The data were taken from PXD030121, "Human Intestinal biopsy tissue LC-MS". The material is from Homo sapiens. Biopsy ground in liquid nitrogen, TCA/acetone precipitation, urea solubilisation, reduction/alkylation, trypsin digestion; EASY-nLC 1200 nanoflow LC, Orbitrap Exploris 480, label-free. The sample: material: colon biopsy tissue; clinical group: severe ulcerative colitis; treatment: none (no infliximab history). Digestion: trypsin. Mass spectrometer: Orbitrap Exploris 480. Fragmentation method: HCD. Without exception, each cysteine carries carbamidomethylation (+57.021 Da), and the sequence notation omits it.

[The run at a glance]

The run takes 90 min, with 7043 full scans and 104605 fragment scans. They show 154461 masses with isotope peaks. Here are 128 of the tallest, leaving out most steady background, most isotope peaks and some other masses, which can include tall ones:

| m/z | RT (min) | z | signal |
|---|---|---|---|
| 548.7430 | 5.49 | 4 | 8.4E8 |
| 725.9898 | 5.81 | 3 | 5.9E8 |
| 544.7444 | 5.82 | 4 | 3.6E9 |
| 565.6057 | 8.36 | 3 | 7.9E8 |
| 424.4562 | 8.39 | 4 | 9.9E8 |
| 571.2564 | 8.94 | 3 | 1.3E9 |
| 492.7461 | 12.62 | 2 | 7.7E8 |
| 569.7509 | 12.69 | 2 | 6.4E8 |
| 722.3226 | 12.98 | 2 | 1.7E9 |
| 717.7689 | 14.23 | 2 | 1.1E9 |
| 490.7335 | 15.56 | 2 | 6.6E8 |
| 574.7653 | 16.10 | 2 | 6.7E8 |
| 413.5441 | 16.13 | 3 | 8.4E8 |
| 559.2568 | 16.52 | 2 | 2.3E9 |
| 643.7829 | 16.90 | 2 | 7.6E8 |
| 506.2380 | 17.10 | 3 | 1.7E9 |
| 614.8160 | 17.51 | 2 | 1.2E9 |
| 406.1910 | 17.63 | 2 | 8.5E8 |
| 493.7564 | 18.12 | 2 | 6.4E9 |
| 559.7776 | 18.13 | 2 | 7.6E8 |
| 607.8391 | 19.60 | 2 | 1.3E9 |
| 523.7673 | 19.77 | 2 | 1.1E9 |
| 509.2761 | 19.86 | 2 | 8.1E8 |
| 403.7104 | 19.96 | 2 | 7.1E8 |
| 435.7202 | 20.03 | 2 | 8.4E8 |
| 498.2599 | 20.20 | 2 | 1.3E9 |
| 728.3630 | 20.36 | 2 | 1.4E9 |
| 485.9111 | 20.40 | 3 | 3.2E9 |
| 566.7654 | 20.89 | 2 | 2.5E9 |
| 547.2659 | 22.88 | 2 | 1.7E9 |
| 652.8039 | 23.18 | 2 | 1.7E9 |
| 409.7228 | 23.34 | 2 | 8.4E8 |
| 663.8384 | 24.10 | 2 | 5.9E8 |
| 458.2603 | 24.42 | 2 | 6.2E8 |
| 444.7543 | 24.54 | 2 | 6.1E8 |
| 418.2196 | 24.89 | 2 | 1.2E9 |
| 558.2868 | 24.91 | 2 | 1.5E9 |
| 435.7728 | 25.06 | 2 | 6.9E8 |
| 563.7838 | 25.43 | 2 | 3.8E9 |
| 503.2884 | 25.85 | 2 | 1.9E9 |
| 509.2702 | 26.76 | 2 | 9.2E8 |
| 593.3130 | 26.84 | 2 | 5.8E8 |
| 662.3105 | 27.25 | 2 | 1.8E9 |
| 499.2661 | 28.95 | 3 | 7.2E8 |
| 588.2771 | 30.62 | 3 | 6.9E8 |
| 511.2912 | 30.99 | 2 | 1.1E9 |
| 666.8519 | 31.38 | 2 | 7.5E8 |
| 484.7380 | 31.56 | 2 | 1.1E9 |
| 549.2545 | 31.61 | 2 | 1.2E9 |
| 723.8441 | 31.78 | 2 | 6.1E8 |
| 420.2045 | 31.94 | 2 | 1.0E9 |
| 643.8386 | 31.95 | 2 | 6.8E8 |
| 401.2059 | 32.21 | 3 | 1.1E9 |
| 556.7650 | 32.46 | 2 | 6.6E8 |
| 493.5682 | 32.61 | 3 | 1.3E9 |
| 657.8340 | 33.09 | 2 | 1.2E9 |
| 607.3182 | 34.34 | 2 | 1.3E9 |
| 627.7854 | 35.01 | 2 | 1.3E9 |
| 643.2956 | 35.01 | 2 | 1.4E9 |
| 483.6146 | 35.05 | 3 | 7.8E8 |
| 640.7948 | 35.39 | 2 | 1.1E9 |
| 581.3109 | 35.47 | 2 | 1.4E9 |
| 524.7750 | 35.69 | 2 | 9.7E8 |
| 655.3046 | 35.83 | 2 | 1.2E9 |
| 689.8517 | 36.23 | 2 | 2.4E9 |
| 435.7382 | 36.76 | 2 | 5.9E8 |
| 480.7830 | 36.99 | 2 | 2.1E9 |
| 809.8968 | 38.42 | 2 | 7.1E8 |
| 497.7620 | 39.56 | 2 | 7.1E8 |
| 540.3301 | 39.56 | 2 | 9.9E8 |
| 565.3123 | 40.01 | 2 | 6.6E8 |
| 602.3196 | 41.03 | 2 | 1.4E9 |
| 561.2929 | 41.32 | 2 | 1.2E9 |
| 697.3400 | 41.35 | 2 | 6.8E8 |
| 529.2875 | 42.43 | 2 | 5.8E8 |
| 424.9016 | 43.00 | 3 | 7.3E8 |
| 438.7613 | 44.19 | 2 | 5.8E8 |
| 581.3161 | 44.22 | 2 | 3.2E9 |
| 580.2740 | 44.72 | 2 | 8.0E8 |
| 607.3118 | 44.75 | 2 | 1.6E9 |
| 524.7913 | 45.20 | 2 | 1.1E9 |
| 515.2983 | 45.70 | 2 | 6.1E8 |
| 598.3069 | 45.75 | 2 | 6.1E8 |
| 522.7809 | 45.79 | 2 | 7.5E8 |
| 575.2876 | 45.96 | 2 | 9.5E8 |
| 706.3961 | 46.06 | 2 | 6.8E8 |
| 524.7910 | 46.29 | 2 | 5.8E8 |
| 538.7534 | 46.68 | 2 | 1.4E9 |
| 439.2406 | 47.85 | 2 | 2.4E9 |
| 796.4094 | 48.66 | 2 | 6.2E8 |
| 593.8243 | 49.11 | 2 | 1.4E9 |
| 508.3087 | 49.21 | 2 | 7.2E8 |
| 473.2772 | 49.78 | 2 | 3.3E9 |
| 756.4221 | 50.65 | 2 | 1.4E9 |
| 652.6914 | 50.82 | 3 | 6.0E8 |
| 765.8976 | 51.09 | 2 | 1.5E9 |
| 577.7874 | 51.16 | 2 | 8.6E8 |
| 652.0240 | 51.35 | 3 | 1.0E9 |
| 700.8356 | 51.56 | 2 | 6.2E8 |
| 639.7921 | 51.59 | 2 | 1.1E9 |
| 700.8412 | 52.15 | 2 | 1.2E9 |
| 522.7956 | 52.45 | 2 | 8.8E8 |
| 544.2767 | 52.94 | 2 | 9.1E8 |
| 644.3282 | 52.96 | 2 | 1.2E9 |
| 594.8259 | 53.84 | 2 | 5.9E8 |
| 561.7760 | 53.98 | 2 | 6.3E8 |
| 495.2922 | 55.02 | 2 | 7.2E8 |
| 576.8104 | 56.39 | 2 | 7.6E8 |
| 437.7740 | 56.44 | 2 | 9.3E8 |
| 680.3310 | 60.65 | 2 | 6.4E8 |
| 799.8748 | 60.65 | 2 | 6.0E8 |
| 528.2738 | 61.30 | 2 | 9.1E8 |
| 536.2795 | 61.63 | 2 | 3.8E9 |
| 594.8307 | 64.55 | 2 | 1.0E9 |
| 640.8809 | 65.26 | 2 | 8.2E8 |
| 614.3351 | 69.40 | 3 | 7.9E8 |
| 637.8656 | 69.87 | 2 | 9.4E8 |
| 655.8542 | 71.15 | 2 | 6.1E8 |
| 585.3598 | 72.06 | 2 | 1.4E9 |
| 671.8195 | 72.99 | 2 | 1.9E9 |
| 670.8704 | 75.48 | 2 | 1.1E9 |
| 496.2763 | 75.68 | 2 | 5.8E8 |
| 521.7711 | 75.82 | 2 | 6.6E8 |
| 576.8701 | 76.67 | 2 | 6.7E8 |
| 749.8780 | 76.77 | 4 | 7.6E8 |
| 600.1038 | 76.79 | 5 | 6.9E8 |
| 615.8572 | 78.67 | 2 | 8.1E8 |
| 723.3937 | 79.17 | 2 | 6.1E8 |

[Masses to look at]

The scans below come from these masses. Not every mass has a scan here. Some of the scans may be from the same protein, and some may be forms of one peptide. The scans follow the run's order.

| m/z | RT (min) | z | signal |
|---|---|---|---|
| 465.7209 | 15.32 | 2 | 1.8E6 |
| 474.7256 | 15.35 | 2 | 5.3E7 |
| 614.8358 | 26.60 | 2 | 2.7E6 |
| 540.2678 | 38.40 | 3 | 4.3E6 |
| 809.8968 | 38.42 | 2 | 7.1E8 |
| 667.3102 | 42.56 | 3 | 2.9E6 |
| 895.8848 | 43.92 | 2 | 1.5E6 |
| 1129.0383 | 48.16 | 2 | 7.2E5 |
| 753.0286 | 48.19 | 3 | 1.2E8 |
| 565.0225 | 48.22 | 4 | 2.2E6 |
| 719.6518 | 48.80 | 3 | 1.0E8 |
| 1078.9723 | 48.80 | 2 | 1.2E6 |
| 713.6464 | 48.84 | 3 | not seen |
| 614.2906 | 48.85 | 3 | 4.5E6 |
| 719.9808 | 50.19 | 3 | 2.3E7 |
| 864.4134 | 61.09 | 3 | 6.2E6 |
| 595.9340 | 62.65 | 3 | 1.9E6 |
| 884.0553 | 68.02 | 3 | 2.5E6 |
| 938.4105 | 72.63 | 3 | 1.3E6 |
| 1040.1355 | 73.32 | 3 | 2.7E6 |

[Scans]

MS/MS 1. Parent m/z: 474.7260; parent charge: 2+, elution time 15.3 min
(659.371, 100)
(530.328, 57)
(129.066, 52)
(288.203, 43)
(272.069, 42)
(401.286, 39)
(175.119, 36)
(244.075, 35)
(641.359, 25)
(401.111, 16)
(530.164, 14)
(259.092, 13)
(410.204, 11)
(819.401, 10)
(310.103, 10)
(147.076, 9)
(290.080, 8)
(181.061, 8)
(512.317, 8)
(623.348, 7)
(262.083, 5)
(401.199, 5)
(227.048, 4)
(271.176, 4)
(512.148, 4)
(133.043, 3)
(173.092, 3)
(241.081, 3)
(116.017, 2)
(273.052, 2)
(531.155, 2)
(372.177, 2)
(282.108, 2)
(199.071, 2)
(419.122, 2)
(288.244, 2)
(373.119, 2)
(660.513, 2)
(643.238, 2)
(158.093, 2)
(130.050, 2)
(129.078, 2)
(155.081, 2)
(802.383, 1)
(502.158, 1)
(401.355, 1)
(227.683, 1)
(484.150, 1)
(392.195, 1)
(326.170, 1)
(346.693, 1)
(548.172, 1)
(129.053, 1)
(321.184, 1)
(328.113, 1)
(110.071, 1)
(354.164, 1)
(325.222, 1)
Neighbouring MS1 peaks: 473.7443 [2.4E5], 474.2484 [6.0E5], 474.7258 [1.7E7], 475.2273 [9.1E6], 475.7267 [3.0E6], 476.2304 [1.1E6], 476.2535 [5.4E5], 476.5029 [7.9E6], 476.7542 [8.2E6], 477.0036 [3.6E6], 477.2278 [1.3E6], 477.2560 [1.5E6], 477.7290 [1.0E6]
Fragment annotation:
mz,ion
175.119,y1 +R
288.203,y2 +I
401.286,y3 +I
530.328,y4 +E
659.371,y5 +E
819.401,y6 +C
410.204,y6++
290.080,b2 +EC
419.122,b3 +E
158.093,y1-NH3
271.176,y2-NH3
512.317,y4-H2O
641.359,y5-H2O
321.184,y5-H2O++
401.199,y6-H2O++
272.069,b2-H2O
401.111,b3-H2O
643.238,b5-H2O
262.083,a2
241.081,internal EE-H2O
259.092,internal EE
354.164,internal EEI-H2O
372.177,internal EEI
133.043,imm. C(cam)
Ranked matches: {"ECEEIIR": 0.99}
From: Fibrinogen beta chain (FGB, P02675)

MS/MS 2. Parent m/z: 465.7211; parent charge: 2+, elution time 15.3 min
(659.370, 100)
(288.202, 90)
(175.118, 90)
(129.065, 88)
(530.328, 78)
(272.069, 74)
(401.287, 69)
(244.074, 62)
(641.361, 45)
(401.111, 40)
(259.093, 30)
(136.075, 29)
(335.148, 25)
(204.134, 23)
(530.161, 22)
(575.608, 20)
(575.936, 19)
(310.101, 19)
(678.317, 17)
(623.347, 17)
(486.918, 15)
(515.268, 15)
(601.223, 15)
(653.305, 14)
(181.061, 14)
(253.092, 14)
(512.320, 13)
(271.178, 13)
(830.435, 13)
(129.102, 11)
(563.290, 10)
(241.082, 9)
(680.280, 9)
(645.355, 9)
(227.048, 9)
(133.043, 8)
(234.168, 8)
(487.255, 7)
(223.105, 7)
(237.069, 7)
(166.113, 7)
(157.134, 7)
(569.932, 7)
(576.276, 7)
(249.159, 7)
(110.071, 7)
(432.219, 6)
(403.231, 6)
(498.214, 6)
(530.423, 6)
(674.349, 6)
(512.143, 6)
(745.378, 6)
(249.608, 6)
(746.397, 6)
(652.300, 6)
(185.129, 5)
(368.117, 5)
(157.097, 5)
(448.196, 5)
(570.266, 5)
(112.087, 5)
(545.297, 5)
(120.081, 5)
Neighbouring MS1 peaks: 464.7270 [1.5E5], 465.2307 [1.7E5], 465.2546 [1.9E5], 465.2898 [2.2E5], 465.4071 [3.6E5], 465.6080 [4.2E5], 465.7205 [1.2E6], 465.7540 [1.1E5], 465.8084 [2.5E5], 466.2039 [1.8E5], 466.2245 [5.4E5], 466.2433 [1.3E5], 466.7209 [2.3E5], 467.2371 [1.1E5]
Against scan 1, this peptide measures about 18.01 Da lighter. The peaks in common include scan 1's y1, y2, y3, y4 and y5. Moved by the same mass: that scan's b2 to 272.069, b3 to 401.111.
Fragment annotation:
mz,ion
175.118,y1 +R
288.202,y2 +I
401.287,y3 +I
530.328,y4 +E
659.370,y5 +E
272.069,b2 +(pyro)-EC
401.111,b3 +E
271.178,y2-NH3
512.320,y4-H2O
641.361,y5-H2O
512.143,b4-H2O
244.074,a2
241.082,internal EE-H2O
259.093,internal EE
112.087,imm. R-NH3
133.043,imm. C(cam)
Ranked matches: {"(pyro)-ECEEIIR": 0.90}
From: Fibrinogen beta chain (FGB, P02675)

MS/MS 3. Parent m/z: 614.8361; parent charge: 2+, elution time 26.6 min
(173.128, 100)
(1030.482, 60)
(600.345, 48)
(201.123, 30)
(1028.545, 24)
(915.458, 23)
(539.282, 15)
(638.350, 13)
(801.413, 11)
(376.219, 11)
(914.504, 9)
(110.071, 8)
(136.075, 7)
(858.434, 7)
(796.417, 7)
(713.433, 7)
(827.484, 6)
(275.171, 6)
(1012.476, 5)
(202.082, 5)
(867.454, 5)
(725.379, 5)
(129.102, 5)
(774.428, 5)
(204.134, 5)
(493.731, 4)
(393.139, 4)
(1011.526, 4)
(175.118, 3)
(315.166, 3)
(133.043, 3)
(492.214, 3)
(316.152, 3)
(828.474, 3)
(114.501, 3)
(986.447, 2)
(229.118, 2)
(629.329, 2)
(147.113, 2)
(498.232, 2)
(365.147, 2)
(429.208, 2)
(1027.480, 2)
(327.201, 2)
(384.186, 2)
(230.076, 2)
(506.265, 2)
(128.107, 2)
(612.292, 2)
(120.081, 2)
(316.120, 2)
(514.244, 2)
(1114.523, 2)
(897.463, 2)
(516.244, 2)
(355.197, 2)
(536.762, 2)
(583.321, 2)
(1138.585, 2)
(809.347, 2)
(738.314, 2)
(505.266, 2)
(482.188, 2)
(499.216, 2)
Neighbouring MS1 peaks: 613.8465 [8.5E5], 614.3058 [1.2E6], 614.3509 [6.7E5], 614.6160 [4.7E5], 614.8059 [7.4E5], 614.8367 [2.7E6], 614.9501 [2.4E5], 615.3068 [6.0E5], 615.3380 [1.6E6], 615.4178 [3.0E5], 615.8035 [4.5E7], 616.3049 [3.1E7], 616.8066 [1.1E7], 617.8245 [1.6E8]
Fragment annotation:
mz,ion
175.118,y1 +R
600.345,y5
713.433,y6 +I
914.504,y8 +SN
1028.545,y9 +N
201.123,b2 +TV
315.166,b3 +N
516.244,b5 +SN
629.329,b6 +I
583.321,y5-NH3
1011.526,y9-NH3
506.265,y9-NH3++
384.186,b4-H2O
498.232,b5-H2O
499.216,b5-NH3
612.292,b6-NH3
173.128,a2
202.082,internal NS
429.208,internal NSNI
Ranked matches: {"TVNSNIPTNLR": 0.99}
From: Fibrinogen beta chain (FGB, P02675)

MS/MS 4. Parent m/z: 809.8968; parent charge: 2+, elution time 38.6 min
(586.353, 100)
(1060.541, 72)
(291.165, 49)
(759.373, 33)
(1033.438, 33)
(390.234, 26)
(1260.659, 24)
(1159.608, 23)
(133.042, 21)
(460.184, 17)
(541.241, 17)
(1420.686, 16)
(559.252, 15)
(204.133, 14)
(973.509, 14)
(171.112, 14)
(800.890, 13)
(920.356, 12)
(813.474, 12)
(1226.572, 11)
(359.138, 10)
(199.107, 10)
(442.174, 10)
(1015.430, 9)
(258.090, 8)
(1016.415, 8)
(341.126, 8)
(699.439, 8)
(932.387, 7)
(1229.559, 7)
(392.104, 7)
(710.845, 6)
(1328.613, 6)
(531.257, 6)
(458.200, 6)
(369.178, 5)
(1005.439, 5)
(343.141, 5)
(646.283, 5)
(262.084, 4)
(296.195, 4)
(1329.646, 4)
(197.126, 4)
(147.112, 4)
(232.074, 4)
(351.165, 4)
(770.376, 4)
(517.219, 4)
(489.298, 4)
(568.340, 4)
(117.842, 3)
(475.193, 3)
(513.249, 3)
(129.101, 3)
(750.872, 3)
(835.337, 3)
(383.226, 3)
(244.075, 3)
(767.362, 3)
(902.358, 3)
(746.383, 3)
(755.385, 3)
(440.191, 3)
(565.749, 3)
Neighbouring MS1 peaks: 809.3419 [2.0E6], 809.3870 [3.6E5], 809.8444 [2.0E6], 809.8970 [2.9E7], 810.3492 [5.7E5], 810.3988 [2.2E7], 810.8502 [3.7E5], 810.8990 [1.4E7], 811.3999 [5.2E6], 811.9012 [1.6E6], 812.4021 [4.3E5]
Fragment annotation:
mz,ion
147.112,y1 +K
204.133,y2 +G
291.165,y3 +S
390.234,y4 +V
489.298,y5 +V
586.353,y6 +P
699.439,y7 +I
813.474,y8 +N
973.509,y9 +C
1060.541,y10 +S
1159.608,y11 +V
1260.659,y12 +T
1420.686,y13 +C
710.845,y13++
759.373,y14++ +P
199.107,b2 +TP
359.138,b3 +C
460.184,b4 +T
559.252,b5 +V
646.283,b6 +S
920.356,b8 +CN
1033.438,b9 +I
1229.559,b11 +PV
129.101,y1-H2O
568.340,y6-H2O
341.126,b3-H2O
442.174,b4-H2O
541.241,b5-H2O
1015.430,b9-H2O
1016.415,b9-NH3
171.112,a2
531.257,a5
1005.439,a9
800.890,precursor-H2O++
197.126,internal PV
244.075,internal CT-H2O
258.090,internal PC
262.084,internal CT
296.195,internal PVV
383.226,internal PVVS
475.193,internal SCNI
133.042,imm. C(cam)
Ranked matches: {"TPCTVSCNIPVVSGK": 0.99}
From: Fibrinogen beta chain (FGB, P02675)

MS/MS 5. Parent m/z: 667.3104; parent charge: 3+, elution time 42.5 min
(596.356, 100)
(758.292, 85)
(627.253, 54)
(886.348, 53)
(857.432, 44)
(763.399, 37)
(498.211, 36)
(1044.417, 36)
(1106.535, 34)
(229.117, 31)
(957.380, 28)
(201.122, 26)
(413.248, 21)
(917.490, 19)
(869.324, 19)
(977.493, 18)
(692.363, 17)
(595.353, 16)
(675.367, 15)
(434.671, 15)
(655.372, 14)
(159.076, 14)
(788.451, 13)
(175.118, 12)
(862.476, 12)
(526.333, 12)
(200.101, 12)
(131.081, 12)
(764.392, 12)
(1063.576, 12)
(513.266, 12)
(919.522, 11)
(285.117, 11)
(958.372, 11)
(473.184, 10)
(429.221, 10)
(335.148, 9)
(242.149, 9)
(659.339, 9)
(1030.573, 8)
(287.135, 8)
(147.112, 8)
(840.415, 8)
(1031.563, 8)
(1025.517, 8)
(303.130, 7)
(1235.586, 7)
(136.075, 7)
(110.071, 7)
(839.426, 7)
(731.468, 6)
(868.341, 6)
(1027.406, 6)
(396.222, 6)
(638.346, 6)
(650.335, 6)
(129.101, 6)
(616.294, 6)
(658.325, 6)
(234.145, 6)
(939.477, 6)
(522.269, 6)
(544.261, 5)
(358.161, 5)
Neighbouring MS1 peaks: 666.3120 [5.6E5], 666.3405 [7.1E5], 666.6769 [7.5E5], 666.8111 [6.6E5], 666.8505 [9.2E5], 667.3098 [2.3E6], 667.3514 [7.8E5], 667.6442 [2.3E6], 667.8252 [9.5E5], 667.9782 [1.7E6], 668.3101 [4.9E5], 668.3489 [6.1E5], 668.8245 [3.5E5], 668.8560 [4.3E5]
Fragment annotation:
mz,ion
175.118,y1 +R
335.148,y2 +C
498.211,y3 +Y
627.253,y4 +E
758.292,y5 +M
886.348,y6 +Q
957.380,y7 +A
1044.417,y8 +S
242.149,b2 +IQ
413.248,b3 +K(carb)
526.333,b4 +L
655.372,b5 +E
857.432,b7 +SD
429.221,b7++
522.269,b9++ +VS
868.341,y6-H2O
869.324,y6-NH3
434.671,y6-H2O++
396.222,b3-NH3
638.346,b5-NH3
839.426,b7-H2O
939.477,b8-NH3
1025.517,b9-H2O
513.266,b9-H2O++
131.081,internal SA-CO
159.076,internal SA
200.101,internal AQ
287.135,internal SAQ
136.075,imm. Y
Ranked matches: {"IQK(carb)LESDVSAQMEYCR": 0.65, "(carb)-IQKLESDVSAQMEYCR": 0.25}
From: Fibrinogen beta chain (FGB, P02675)

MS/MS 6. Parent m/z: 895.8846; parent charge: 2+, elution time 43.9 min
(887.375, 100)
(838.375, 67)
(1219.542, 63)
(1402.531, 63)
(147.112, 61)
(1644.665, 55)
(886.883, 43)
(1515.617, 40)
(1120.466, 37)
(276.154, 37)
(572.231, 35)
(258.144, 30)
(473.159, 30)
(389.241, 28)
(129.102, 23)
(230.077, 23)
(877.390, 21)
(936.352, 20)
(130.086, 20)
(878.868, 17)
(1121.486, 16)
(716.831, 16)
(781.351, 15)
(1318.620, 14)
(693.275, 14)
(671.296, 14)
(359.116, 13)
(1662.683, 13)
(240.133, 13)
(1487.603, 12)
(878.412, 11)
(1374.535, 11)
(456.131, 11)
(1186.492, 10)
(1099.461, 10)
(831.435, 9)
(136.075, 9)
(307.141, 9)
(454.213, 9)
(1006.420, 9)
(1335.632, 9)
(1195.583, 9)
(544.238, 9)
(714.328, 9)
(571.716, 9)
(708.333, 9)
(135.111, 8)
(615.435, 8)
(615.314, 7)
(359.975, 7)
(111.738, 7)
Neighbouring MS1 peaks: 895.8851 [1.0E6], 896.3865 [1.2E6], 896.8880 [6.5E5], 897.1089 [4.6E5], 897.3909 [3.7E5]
Fragment annotation:
mz,ion
147.112,y1 +K
276.154,y2 +E
389.241,y3 +L
714.328,y6 +SSE(na)
877.390,y7 +Y
1006.420,y8 +E
1120.466,y9 +N
1219.542,y10 +V
1318.620,y11 +V
716.831,y12++ +N
781.351,y13++ +E
838.375,y14++ +N
230.077,b2 +DN
359.116,b3 +E
473.159,b4 +N
572.231,b5 +V
671.296,b6 +V
1402.531,b12
1515.617,b13 +L
1644.665,b14 +E
129.102,y1-H2O
130.086,y1-NH3
258.144,y2-H2O
456.131,b4-NH3
544.238,a5
1374.535,a12
886.883,precursor-H2O++
887.375,precursor-NH3++
136.075,imm. Y
Ranked matches: {"DNENVVNEYSSELEK, carrying a sodium ion in place of a proton (+21.982 Da) at an undetermined site": 0.90}
From: Fibrinogen beta chain (FGB, P02675)

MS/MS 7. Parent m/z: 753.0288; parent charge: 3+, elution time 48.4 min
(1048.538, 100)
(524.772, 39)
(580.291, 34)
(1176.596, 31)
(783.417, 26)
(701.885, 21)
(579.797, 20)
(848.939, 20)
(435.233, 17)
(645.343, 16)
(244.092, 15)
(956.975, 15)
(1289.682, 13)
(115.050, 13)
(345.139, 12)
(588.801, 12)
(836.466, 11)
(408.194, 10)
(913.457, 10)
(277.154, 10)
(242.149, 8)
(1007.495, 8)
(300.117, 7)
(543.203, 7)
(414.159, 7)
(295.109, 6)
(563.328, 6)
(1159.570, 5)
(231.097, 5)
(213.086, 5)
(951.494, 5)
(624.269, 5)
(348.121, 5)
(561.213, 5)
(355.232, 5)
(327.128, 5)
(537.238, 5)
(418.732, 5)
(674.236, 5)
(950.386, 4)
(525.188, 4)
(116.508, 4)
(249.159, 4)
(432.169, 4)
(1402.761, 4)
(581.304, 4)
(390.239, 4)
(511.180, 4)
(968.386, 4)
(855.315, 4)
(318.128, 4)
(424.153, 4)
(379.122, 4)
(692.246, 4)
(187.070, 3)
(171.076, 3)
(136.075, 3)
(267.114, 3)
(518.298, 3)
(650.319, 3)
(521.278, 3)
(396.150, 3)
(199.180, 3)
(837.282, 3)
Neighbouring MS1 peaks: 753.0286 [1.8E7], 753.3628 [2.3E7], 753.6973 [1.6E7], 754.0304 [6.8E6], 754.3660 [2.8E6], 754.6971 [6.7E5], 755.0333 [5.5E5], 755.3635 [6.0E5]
Fragment annotation:
mz,ion
435.233,y3 +PYR
563.328,y4 +K
836.466,y7 +SSV
418.732,y7++
951.494,y8 +D
1048.538,y9 +P
524.772,y9++
1176.596,y10 +Q
588.801,y10++
1289.682,y11 +I
645.343,y11++
1402.761,y12 +L
701.885,y12++
783.417,y13++ +Y
848.939,y14++ +M
913.457,y15++ +E
956.975,y16++ +S
1007.495,y17++ +T
115.050,b2 +GG
244.092,b3 +E
345.139,b4 +T
432.169,b5 +S
561.213,b6 +E
692.246,b7 +M
855.315,b8 +Y
1159.570,y10-NH3
579.797,y10-H2O++
580.291,y10-NH3++
327.128,b4-H2O
414.159,b5-H2O
543.203,b6-H2O
674.236,b7-H2O
950.386,b9-H2O
187.070,internal GE
213.086,internal PD
231.097,internal ET
242.149,internal IQ
249.159,internal YL-CO
267.114,internal MY-CO
277.154,internal YL
295.109,internal MY
300.117,internal PDS
318.128,internal ETS
348.121,internal SEM
355.232,internal LIQ
390.239,internal YLI
408.194,internal MYL
424.153,internal EMY
511.180,internal SEMY
518.298,internal YLIQ
521.278,internal MYLI
537.238,internal EMYL
136.075,imm. Y
Ranked matches: {"GGETSEMYLIQPDSSVKPYR": 0.99}
From: Fibrinogen beta chain (FGB, P02675)

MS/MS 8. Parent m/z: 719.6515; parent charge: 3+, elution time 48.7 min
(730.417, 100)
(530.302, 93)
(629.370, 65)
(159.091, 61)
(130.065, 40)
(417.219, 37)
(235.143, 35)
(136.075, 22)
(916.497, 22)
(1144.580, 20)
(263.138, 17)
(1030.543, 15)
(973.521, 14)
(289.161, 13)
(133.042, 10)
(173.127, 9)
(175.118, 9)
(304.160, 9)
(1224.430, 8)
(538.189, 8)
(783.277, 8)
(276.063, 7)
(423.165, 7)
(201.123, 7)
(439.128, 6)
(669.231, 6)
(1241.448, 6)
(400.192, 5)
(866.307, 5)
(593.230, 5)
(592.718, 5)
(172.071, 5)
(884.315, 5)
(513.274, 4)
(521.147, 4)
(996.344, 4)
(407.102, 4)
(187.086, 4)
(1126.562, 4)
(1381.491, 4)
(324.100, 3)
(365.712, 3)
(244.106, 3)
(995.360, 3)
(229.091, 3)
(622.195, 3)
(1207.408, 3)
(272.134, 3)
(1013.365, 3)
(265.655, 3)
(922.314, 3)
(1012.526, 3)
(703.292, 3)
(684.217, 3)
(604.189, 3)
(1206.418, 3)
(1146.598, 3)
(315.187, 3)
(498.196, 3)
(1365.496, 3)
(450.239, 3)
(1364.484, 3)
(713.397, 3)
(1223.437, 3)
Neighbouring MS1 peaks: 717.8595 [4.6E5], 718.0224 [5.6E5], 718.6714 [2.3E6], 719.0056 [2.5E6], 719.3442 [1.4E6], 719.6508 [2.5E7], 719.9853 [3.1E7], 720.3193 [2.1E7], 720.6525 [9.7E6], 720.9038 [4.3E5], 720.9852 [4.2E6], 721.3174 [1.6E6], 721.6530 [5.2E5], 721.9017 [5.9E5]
Fragment annotation:
mz,ion
175.118,y1 +R
289.161,y2 +N
417.219,y3 +Q
530.302,y4 +I
265.655,y4++
629.370,y5 +V
315.187,y5++
730.417,y6 +T
365.712,y6++
916.497,y7 +W
973.521,y8 +G
1030.543,y9 +G
1144.580,y10 +N
263.138,b2 +VY
423.165,b3 +C
538.189,b4 +D
669.231,b5 +M
783.277,b6 +N
884.315,b7 +T
1013.365,b8 +E
1241.448,b11 +NGG
272.134,y2-NH3
400.192,y3-NH3
513.274,y4-NH3
713.397,y6-NH3
450.239,y7-NH3++
1012.526,y9-H2O
1126.562,y10-H2O
866.307,b7-H2O
995.360,b8-H2O
996.344,b8-NH3
1223.437,b11-H2O
1224.430,b11-NH3
235.143,a2
172.071,internal NG
173.127,internal TV-CO
201.123,internal TV
229.091,internal NGG
244.106,internal GW
276.063,internal CD
324.100,internal YC
407.102,internal CDM
439.128,internal YCD
521.147,internal CDMN
133.042,imm. C(cam)
136.075,imm. Y
159.091,imm. W
Ranked matches: {"VYCDMNTENGGWTVIQNR": 0.99}
From: Fibrinogen beta chain (FGB, P02675)

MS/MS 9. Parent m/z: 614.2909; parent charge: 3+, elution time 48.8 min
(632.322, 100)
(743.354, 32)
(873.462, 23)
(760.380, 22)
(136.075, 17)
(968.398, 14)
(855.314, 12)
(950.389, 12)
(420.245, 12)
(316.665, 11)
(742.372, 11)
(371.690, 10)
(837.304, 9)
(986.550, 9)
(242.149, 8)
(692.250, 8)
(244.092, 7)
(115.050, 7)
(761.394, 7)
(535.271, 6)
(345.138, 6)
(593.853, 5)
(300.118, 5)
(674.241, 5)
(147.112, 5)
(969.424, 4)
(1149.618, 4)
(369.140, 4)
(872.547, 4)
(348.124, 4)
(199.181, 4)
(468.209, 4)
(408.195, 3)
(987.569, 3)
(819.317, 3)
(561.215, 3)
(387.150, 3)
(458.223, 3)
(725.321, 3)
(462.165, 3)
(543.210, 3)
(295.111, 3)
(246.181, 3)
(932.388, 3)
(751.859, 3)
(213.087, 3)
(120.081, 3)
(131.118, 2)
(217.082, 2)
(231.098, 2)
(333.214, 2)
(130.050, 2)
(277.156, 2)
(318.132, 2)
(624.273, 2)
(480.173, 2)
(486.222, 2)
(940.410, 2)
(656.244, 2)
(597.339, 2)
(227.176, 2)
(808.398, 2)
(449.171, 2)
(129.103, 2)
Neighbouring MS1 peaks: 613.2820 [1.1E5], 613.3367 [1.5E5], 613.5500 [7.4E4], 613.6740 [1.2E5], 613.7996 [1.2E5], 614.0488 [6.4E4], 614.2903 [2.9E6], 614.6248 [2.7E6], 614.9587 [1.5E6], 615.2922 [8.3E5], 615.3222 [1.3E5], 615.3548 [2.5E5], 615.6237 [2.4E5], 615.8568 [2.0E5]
Against scan 7, the neutral mass is about 416.21 Da lighter. Recurring here: scan 7's b2, b3, b4, b6, b7 and b8. Moved by the same mass, divided by the ion's charge: that scan's y4 to 147.112 (y1 here), y7 to 420.245 (y4 here), y8 to 535.271 (y5 here), y9 to 632.322 (y6 here), y9++ to 316.665 (y6++ here).
Fragment annotation:
mz,ion
147.112,y1 +K
246.181,y2 +V
333.214,y3 +S
420.245,y4 +S
535.271,y5 +D
632.322,y6 +P
316.665,y6++
760.380,y7 +Q
873.462,y8 +I
986.550,y9 +L
1149.618,y10 +Y
115.050,b2 +GG
244.092,b3 +E
345.138,b4 +T
561.215,b6 +SE
692.250,b7 +M
855.314,b8 +Y
968.398,b9 +L
129.103,y1-H2O
742.372,y7-H2O
743.354,y7-NH3
371.690,y7-H2O++
543.210,b6-H2O
674.241,b7-H2O
837.304,b8-H2O
950.389,b9-H2O
940.410,a9
199.181,internal LI-CO
213.087,internal PD
217.082,internal SE
227.176,internal LI
231.098,internal ET
242.149,internal IQ
295.111,internal MY
300.118,internal PDS
348.124,internal SEM
387.150,internal PDSS
408.195,internal MYL
449.171,internal TSEM
136.075,imm. Y
Ranked matches: {"GGETSEMYLIQPDSSVK": 0.99}
From: Fibrinogen beta chain (FGB, P02675)

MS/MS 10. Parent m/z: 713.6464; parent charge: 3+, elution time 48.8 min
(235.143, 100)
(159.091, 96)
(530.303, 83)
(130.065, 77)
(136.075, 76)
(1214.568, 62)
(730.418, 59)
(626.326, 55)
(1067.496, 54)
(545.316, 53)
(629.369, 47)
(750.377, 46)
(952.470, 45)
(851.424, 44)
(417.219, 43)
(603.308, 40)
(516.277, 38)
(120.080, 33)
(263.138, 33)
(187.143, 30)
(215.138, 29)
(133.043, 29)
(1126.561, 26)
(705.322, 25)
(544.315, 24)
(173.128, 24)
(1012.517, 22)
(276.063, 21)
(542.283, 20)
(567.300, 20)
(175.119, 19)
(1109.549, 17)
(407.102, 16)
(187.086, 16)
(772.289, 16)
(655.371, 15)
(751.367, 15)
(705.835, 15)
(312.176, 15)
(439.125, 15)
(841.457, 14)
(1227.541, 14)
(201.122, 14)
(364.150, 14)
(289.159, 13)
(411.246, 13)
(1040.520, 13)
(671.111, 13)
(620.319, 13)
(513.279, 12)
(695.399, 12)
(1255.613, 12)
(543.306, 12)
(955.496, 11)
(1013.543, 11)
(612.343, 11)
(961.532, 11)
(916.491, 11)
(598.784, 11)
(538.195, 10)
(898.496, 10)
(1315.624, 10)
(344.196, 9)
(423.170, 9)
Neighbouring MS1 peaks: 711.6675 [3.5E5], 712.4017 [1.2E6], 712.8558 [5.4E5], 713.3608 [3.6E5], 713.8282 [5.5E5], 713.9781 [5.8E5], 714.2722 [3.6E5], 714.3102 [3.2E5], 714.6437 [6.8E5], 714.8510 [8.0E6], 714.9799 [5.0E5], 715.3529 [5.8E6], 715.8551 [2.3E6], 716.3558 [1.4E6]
Fragment annotation: no ion series assigned
Ranked matches: no reliable match

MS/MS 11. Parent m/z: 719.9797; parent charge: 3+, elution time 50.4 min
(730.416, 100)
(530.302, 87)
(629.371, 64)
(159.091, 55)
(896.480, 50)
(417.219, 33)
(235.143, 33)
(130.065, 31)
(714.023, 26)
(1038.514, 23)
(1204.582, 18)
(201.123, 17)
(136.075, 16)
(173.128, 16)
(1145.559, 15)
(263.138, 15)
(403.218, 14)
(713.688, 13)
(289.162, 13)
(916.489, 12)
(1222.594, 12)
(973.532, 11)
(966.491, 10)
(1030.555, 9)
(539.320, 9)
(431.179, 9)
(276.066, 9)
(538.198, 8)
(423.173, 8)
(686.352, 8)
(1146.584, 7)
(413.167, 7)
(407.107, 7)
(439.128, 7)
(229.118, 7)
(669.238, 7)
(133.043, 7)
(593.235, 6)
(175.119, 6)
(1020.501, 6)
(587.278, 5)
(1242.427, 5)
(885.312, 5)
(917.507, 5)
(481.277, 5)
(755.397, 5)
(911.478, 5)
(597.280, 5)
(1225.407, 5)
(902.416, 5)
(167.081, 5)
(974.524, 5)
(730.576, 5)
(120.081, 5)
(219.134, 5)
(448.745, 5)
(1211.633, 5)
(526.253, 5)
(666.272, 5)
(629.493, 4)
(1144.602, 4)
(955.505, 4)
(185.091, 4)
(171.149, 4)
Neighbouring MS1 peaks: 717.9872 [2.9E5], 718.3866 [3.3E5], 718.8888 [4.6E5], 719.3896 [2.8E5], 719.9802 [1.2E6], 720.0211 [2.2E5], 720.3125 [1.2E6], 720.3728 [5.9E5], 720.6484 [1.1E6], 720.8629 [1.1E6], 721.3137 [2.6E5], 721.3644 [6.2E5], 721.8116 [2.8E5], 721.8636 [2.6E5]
Relative to scan 8, the neutral mass is about 0.98 Da heavier. Shared peaks include scan 8's y2, y3, y4, y5, y6, y7, y8 and y9. Moved by the same mass: that scan's b11 to 1242.427, y10 to 1145.559.
Fragment annotation:
mz,ion
175.119,y1 +R
289.162,y2 +N
417.219,y3 +Q
530.302,y4 +I
629.371,y5 +V
730.416,y6 +T
916.489,y7 +W
973.532,y8 +G
1030.555,y9 +G
1145.559,y10 +N(deam)
263.138,b2 +VY
423.173,b3 +C
538.198,b4 +D
669.238,b5 +M
1242.427,b11
955.505,y8-H2O
1225.407,b11-NH3
235.143,a2
173.128,internal TV-CO
201.123,internal TV
276.066,internal CD
407.107,internal CDM
439.128,internal YCD
133.043,imm. C(cam)
136.075,imm. Y
159.091,imm. W
Ranked matches: {"VYCDMNTEN(deam)GGWTVIQNR": 0.70, "VYCDMN(deam)TENGGWTVIQNR": 0.25}
From: Fibrinogen beta chain (FGB, P02675)

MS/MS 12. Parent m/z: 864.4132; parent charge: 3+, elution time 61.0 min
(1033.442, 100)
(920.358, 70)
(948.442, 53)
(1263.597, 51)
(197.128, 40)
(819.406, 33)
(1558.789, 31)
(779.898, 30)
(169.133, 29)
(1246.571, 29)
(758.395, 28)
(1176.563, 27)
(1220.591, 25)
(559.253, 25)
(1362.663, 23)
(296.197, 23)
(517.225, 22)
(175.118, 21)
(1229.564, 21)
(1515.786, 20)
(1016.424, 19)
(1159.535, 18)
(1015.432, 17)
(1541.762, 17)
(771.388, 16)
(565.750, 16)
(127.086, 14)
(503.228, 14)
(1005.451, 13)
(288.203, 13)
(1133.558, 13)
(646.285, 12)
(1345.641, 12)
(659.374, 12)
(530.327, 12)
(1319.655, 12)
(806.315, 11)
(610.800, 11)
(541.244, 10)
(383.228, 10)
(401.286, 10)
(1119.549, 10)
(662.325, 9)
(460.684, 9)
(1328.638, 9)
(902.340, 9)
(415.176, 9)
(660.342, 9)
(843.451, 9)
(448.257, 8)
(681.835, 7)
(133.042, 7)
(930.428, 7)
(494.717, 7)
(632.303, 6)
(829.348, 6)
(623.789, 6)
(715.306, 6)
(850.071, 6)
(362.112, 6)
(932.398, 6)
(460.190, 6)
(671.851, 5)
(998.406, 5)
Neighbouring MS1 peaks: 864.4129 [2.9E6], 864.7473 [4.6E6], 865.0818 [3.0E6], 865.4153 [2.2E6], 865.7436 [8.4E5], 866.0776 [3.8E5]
Compared with scan 4, the neutral mass is about 972.44 Da heavier. The peaks in common include scan 4's b4, b5, b6, b8, b9 and b11. Moved by the same mass: scan 4's y1 to 1119.549 (y8 here), y2 to 1176.563 (y9 here), y3 to 1263.597 (y10 here), y4 to 1362.663 (y11 here), y6 to 1558.789 (y13 here).
Fragment annotation:
mz,ion
175.118,y1 +R
288.203,y2 +I
401.286,y3 +I
530.327,y4 +E
659.374,y5 +E
819.406,y6 +C
948.442,y7 +E
1119.549,y8 +K(carb)
1176.563,y9 +G
1263.597,y10 +S
632.303,y10++
1362.663,y11 +V
681.835,y11++
1558.789,y13 +PV
779.898,y13++
460.190,b4
559.253,b5 +V
646.285,b6 +S
806.315,b7 +C
920.358,b8 +N
1033.442,b9 +I
1229.564,b11 +PV
1328.638,b12 +V
930.428,y7-H2O
1159.535,y9-NH3
1246.571,y10-NH3
623.789,y10-NH3++
1345.641,y11-NH3
1541.762,y13-NH3
771.388,y13-NH3++
541.244,b5-H2O
902.340,b8-H2O
1015.432,b9-H2O
1016.424,b9-NH3
1005.451,a9
169.133,internal PV-CO
197.128,internal PV
296.197,internal PVV
362.112,internal SCN
383.228,internal PVVS
133.042,imm. C(cam)
Ranked matches: {"TPCTVSCNIPVVSGK(carb)ECEEIIR": 0.90}
From: Fibrinogen beta chain (FGB, P02675)

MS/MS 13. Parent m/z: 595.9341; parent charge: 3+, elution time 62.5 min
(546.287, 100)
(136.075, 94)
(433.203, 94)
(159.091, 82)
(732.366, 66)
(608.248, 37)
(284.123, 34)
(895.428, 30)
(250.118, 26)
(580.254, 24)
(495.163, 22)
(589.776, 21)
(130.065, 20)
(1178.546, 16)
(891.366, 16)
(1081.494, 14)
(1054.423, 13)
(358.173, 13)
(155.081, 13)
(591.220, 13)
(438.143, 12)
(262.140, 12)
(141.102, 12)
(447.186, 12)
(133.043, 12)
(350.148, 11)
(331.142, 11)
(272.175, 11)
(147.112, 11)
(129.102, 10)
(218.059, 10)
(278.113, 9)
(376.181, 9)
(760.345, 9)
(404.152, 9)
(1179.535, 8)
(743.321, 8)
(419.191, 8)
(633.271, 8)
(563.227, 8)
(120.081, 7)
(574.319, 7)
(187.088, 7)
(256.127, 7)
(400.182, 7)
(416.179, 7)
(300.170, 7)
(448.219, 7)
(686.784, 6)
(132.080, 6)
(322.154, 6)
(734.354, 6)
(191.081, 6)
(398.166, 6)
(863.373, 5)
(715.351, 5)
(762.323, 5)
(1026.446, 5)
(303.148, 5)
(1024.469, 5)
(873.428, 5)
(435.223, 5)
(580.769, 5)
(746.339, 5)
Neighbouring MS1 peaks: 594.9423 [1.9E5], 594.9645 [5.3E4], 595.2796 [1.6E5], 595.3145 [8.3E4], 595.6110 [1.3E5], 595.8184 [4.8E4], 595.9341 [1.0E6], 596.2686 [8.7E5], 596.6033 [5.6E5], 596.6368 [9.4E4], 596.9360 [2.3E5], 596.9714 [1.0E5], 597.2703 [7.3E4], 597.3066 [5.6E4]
Fragment annotation:
mz,ion
147.112,y1 +K
262.140,y2 +D
376.181,y3 +N
433.203,y4 +G
546.287,y5 +L
732.366,y6 +W
895.428,y7 +Y
448.219,y7++
1024.469,y8 +E
1081.494,y9 +G
1178.546,y10 +P
589.776,y10++
278.113,b2 +NY
438.143,b3 +C
495.163,b4 +G
608.248,b5 +L
762.323,b7 +PG
891.366,b8 +E
1054.423,b9 +Y
129.102,y1-H2O
358.173,y3-H2O
416.179,y4-NH3
580.769,y10-H2O++
591.220,b5-NH3
250.118,a2
580.254,a5
863.373,a8
155.081,internal PG
218.059,internal CG
272.175,internal WL-CO
284.123,internal PGE
300.170,internal WL
322.154,internal YW-CO
331.142,internal CGL
350.148,internal YW
400.182,internal LGND
447.186,internal PGEY
133.043,imm. C(cam)
136.075,imm. Y
159.091,imm. W
Ranked matches: {"NYCGLPGEYWLGNDK": 0.99}
From: Fibrinogen beta chain (FGB, P02675)

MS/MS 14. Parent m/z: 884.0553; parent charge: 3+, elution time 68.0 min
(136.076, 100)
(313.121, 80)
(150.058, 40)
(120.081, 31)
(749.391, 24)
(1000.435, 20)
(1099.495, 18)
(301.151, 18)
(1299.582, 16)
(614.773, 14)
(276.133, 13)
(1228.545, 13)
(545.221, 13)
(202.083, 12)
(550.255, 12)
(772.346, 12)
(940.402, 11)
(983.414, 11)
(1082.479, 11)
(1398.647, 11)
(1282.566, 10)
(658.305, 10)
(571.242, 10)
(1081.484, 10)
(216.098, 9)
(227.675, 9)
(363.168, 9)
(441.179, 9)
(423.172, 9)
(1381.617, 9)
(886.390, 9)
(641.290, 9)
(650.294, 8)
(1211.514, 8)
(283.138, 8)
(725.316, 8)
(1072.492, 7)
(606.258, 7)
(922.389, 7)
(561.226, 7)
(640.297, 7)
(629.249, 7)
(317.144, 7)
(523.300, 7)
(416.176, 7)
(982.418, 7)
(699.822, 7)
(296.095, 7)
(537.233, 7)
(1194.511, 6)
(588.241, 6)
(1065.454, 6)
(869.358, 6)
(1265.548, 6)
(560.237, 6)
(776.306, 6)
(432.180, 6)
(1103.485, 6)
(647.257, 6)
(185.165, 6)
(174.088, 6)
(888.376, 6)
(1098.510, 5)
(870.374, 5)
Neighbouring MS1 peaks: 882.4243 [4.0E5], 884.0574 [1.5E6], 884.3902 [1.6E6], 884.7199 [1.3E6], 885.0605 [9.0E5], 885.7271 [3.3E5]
Fragment annotation:
mz,ion
150.058,y1 +M
313.121,y2 +Y
441.179,y3 +Q
588.241,y4 +F
202.083,b2 +NS
301.151,b3 +V
416.176,b4 +D
545.221,b5 +E
658.305,b6 +L
772.346,b7 +N
886.390,b8 +N
1000.435,b9 +N
1099.495,b10 +V
1228.545,b11 +E
1299.582,b12 +A
1398.647,b13 +V
423.172,y3-H2O
283.138,b3-H2O
640.297,b6-H2O
869.358,b8-NH3
982.418,b9-H2O
983.414,b9-NH3
1081.484,b10-H2O
1082.479,b10-NH3
1211.514,b11-NH3
1282.566,b12-NH3
1381.617,b13-NH3
174.088,a2
216.098,internal SQ
276.133,internal FQ
317.144,internal SQT
363.168,internal SFQ
120.081,imm. F
136.076,imm. Y
Ranked matches: {"NSVDELNNNVEAVSQTSSSSFQYM": 0.99}
From: Fibrinogen beta chain (FGB, P02675)

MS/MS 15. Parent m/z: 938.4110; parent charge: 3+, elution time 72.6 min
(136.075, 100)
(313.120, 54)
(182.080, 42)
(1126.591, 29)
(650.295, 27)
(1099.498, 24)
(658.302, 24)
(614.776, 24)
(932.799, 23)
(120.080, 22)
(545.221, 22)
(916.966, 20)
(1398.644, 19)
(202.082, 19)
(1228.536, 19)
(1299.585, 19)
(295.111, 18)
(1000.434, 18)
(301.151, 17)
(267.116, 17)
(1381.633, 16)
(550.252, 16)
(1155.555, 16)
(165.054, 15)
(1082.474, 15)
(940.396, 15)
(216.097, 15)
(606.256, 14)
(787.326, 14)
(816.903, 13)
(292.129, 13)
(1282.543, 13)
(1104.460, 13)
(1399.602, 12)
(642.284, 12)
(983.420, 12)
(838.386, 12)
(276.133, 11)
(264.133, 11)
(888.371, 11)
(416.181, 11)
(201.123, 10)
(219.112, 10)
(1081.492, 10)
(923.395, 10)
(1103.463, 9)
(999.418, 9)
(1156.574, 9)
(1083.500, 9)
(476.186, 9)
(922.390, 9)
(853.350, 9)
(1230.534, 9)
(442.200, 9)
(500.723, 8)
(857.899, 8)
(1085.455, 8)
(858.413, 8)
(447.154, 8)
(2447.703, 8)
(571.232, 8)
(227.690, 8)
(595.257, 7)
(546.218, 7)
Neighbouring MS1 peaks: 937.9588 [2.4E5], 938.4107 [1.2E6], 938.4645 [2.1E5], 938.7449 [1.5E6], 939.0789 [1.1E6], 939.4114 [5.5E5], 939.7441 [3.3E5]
Compared with scan 14, the neutral mass is about 163.07 Da heavier. The peaks in common include scan 14's b4, b5, b6, b9, b10, b11, b12 and b13. Moved by the same mass: that scan's y1 to 313.120 (y2 here), y2 to 476.186 (y3 here).
Fragment annotation:
mz,ion
182.080,y1 +Y
313.120,y2 +M
476.186,y3 +Y
202.082,b2 +NS
301.151,b3 +V
416.181,b4 +D
545.221,b5 +E
658.302,b6 +L
1000.434,b9 +NNN
1099.498,b10 +V
1228.536,b11 +E
1299.585,b12 +A
1398.644,b13 +V
295.111,y2-H2O
983.420,b9-NH3
1081.492,b10-H2O
1082.474,b10-NH3
1282.543,b12-NH3
1381.633,b13-NH3
216.097,internal SQ
264.133,internal QY-CO
276.133,internal FQ
292.129,internal QY
120.080,imm. F
136.075,imm. Y
Ranked matches: {"NSVDELNNNVEAVSQTSSSSFQYMY": 0.99}
From: Fibrinogen beta chain (FGB, P02675)

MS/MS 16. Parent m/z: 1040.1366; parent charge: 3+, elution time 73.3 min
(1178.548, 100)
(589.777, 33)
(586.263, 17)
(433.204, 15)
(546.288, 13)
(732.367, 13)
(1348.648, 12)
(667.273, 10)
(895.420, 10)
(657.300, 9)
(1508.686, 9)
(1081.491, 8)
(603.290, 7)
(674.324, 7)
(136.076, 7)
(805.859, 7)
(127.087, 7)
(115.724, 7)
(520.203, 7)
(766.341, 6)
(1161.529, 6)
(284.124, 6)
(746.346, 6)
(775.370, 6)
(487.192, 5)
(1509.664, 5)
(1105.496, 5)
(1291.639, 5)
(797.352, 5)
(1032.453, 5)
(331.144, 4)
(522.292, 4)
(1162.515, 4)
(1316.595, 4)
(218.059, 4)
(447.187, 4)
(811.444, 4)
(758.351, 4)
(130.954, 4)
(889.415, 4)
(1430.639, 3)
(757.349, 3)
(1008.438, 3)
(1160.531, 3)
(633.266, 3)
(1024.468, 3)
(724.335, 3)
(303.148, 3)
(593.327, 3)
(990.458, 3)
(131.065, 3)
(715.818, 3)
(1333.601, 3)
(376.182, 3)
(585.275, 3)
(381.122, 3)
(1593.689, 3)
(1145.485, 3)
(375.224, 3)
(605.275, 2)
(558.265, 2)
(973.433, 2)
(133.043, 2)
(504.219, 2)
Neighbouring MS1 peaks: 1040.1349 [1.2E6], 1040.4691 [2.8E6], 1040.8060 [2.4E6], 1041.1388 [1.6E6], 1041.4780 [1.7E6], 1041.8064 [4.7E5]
Fragment annotation: no ion series assigned
Ranked matches: none found

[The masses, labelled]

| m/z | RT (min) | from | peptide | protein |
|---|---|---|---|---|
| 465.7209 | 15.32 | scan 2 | (pyro)-ECEEIIR | FGB |
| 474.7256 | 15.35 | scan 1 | ECEEIIR | FGB |
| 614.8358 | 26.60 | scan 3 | TVNSNIPTNLR | FGB |
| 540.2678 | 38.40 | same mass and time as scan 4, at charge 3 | TPCTVSCNIPVVSGK | FGB |
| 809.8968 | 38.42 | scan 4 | TPCTVSCNIPVVSGK | FGB |
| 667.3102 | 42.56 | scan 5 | IQK(carb)LESDVSAQMEYCR (site uncertain) | FGB |
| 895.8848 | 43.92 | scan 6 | DNENVVNEYSSELEK and a sodium ion in place of a proton (+21.982 Da), position not fixed by the fragments | FGB |
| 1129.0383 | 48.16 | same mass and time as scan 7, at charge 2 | GGETSEMYLIQPDSSVKPYR | FGB |
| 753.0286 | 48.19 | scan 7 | GGETSEMYLIQPDSSVKPYR | FGB |
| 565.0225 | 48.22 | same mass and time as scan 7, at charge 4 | GGETSEMYLIQPDSSVKPYR | FGB |
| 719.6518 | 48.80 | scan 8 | VYCDMNTENGGWTVIQNR | FGB |
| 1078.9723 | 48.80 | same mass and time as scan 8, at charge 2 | VYCDMNTENGGWTVIQNR | FGB |
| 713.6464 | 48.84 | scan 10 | not assigned | - |
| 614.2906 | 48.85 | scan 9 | GGETSEMYLIQPDSSVK | FGB |
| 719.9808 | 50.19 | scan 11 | VYCDMNTEN(deam)GGWTVIQNR (site uncertain) | FGB |
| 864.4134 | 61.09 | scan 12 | TPCTVSCNIPVVSGK(carb)ECEEIIR | FGB |
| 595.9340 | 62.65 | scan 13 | NYCGLPGEYWLGNDK | FGB |
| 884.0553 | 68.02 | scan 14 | NSVDELNNNVEAVSQTSSSSFQYM | FGB |
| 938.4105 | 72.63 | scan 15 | NSVDELNNNVEAVSQTSSSSFQYMY | FGB |
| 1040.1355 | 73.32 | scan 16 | not assigned | - |

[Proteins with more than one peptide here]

- Scans 1, 2, 3, 4, 5, 6, 7, 8, 9, 11, 12, 13, 14 and 15: 12 peptides of Fibrinogen beta chain (FGB, P02675). These scans cover residues 125-149, 164-178, 186-196, 209-246, 248-285 and 314-328 of its 491 residues.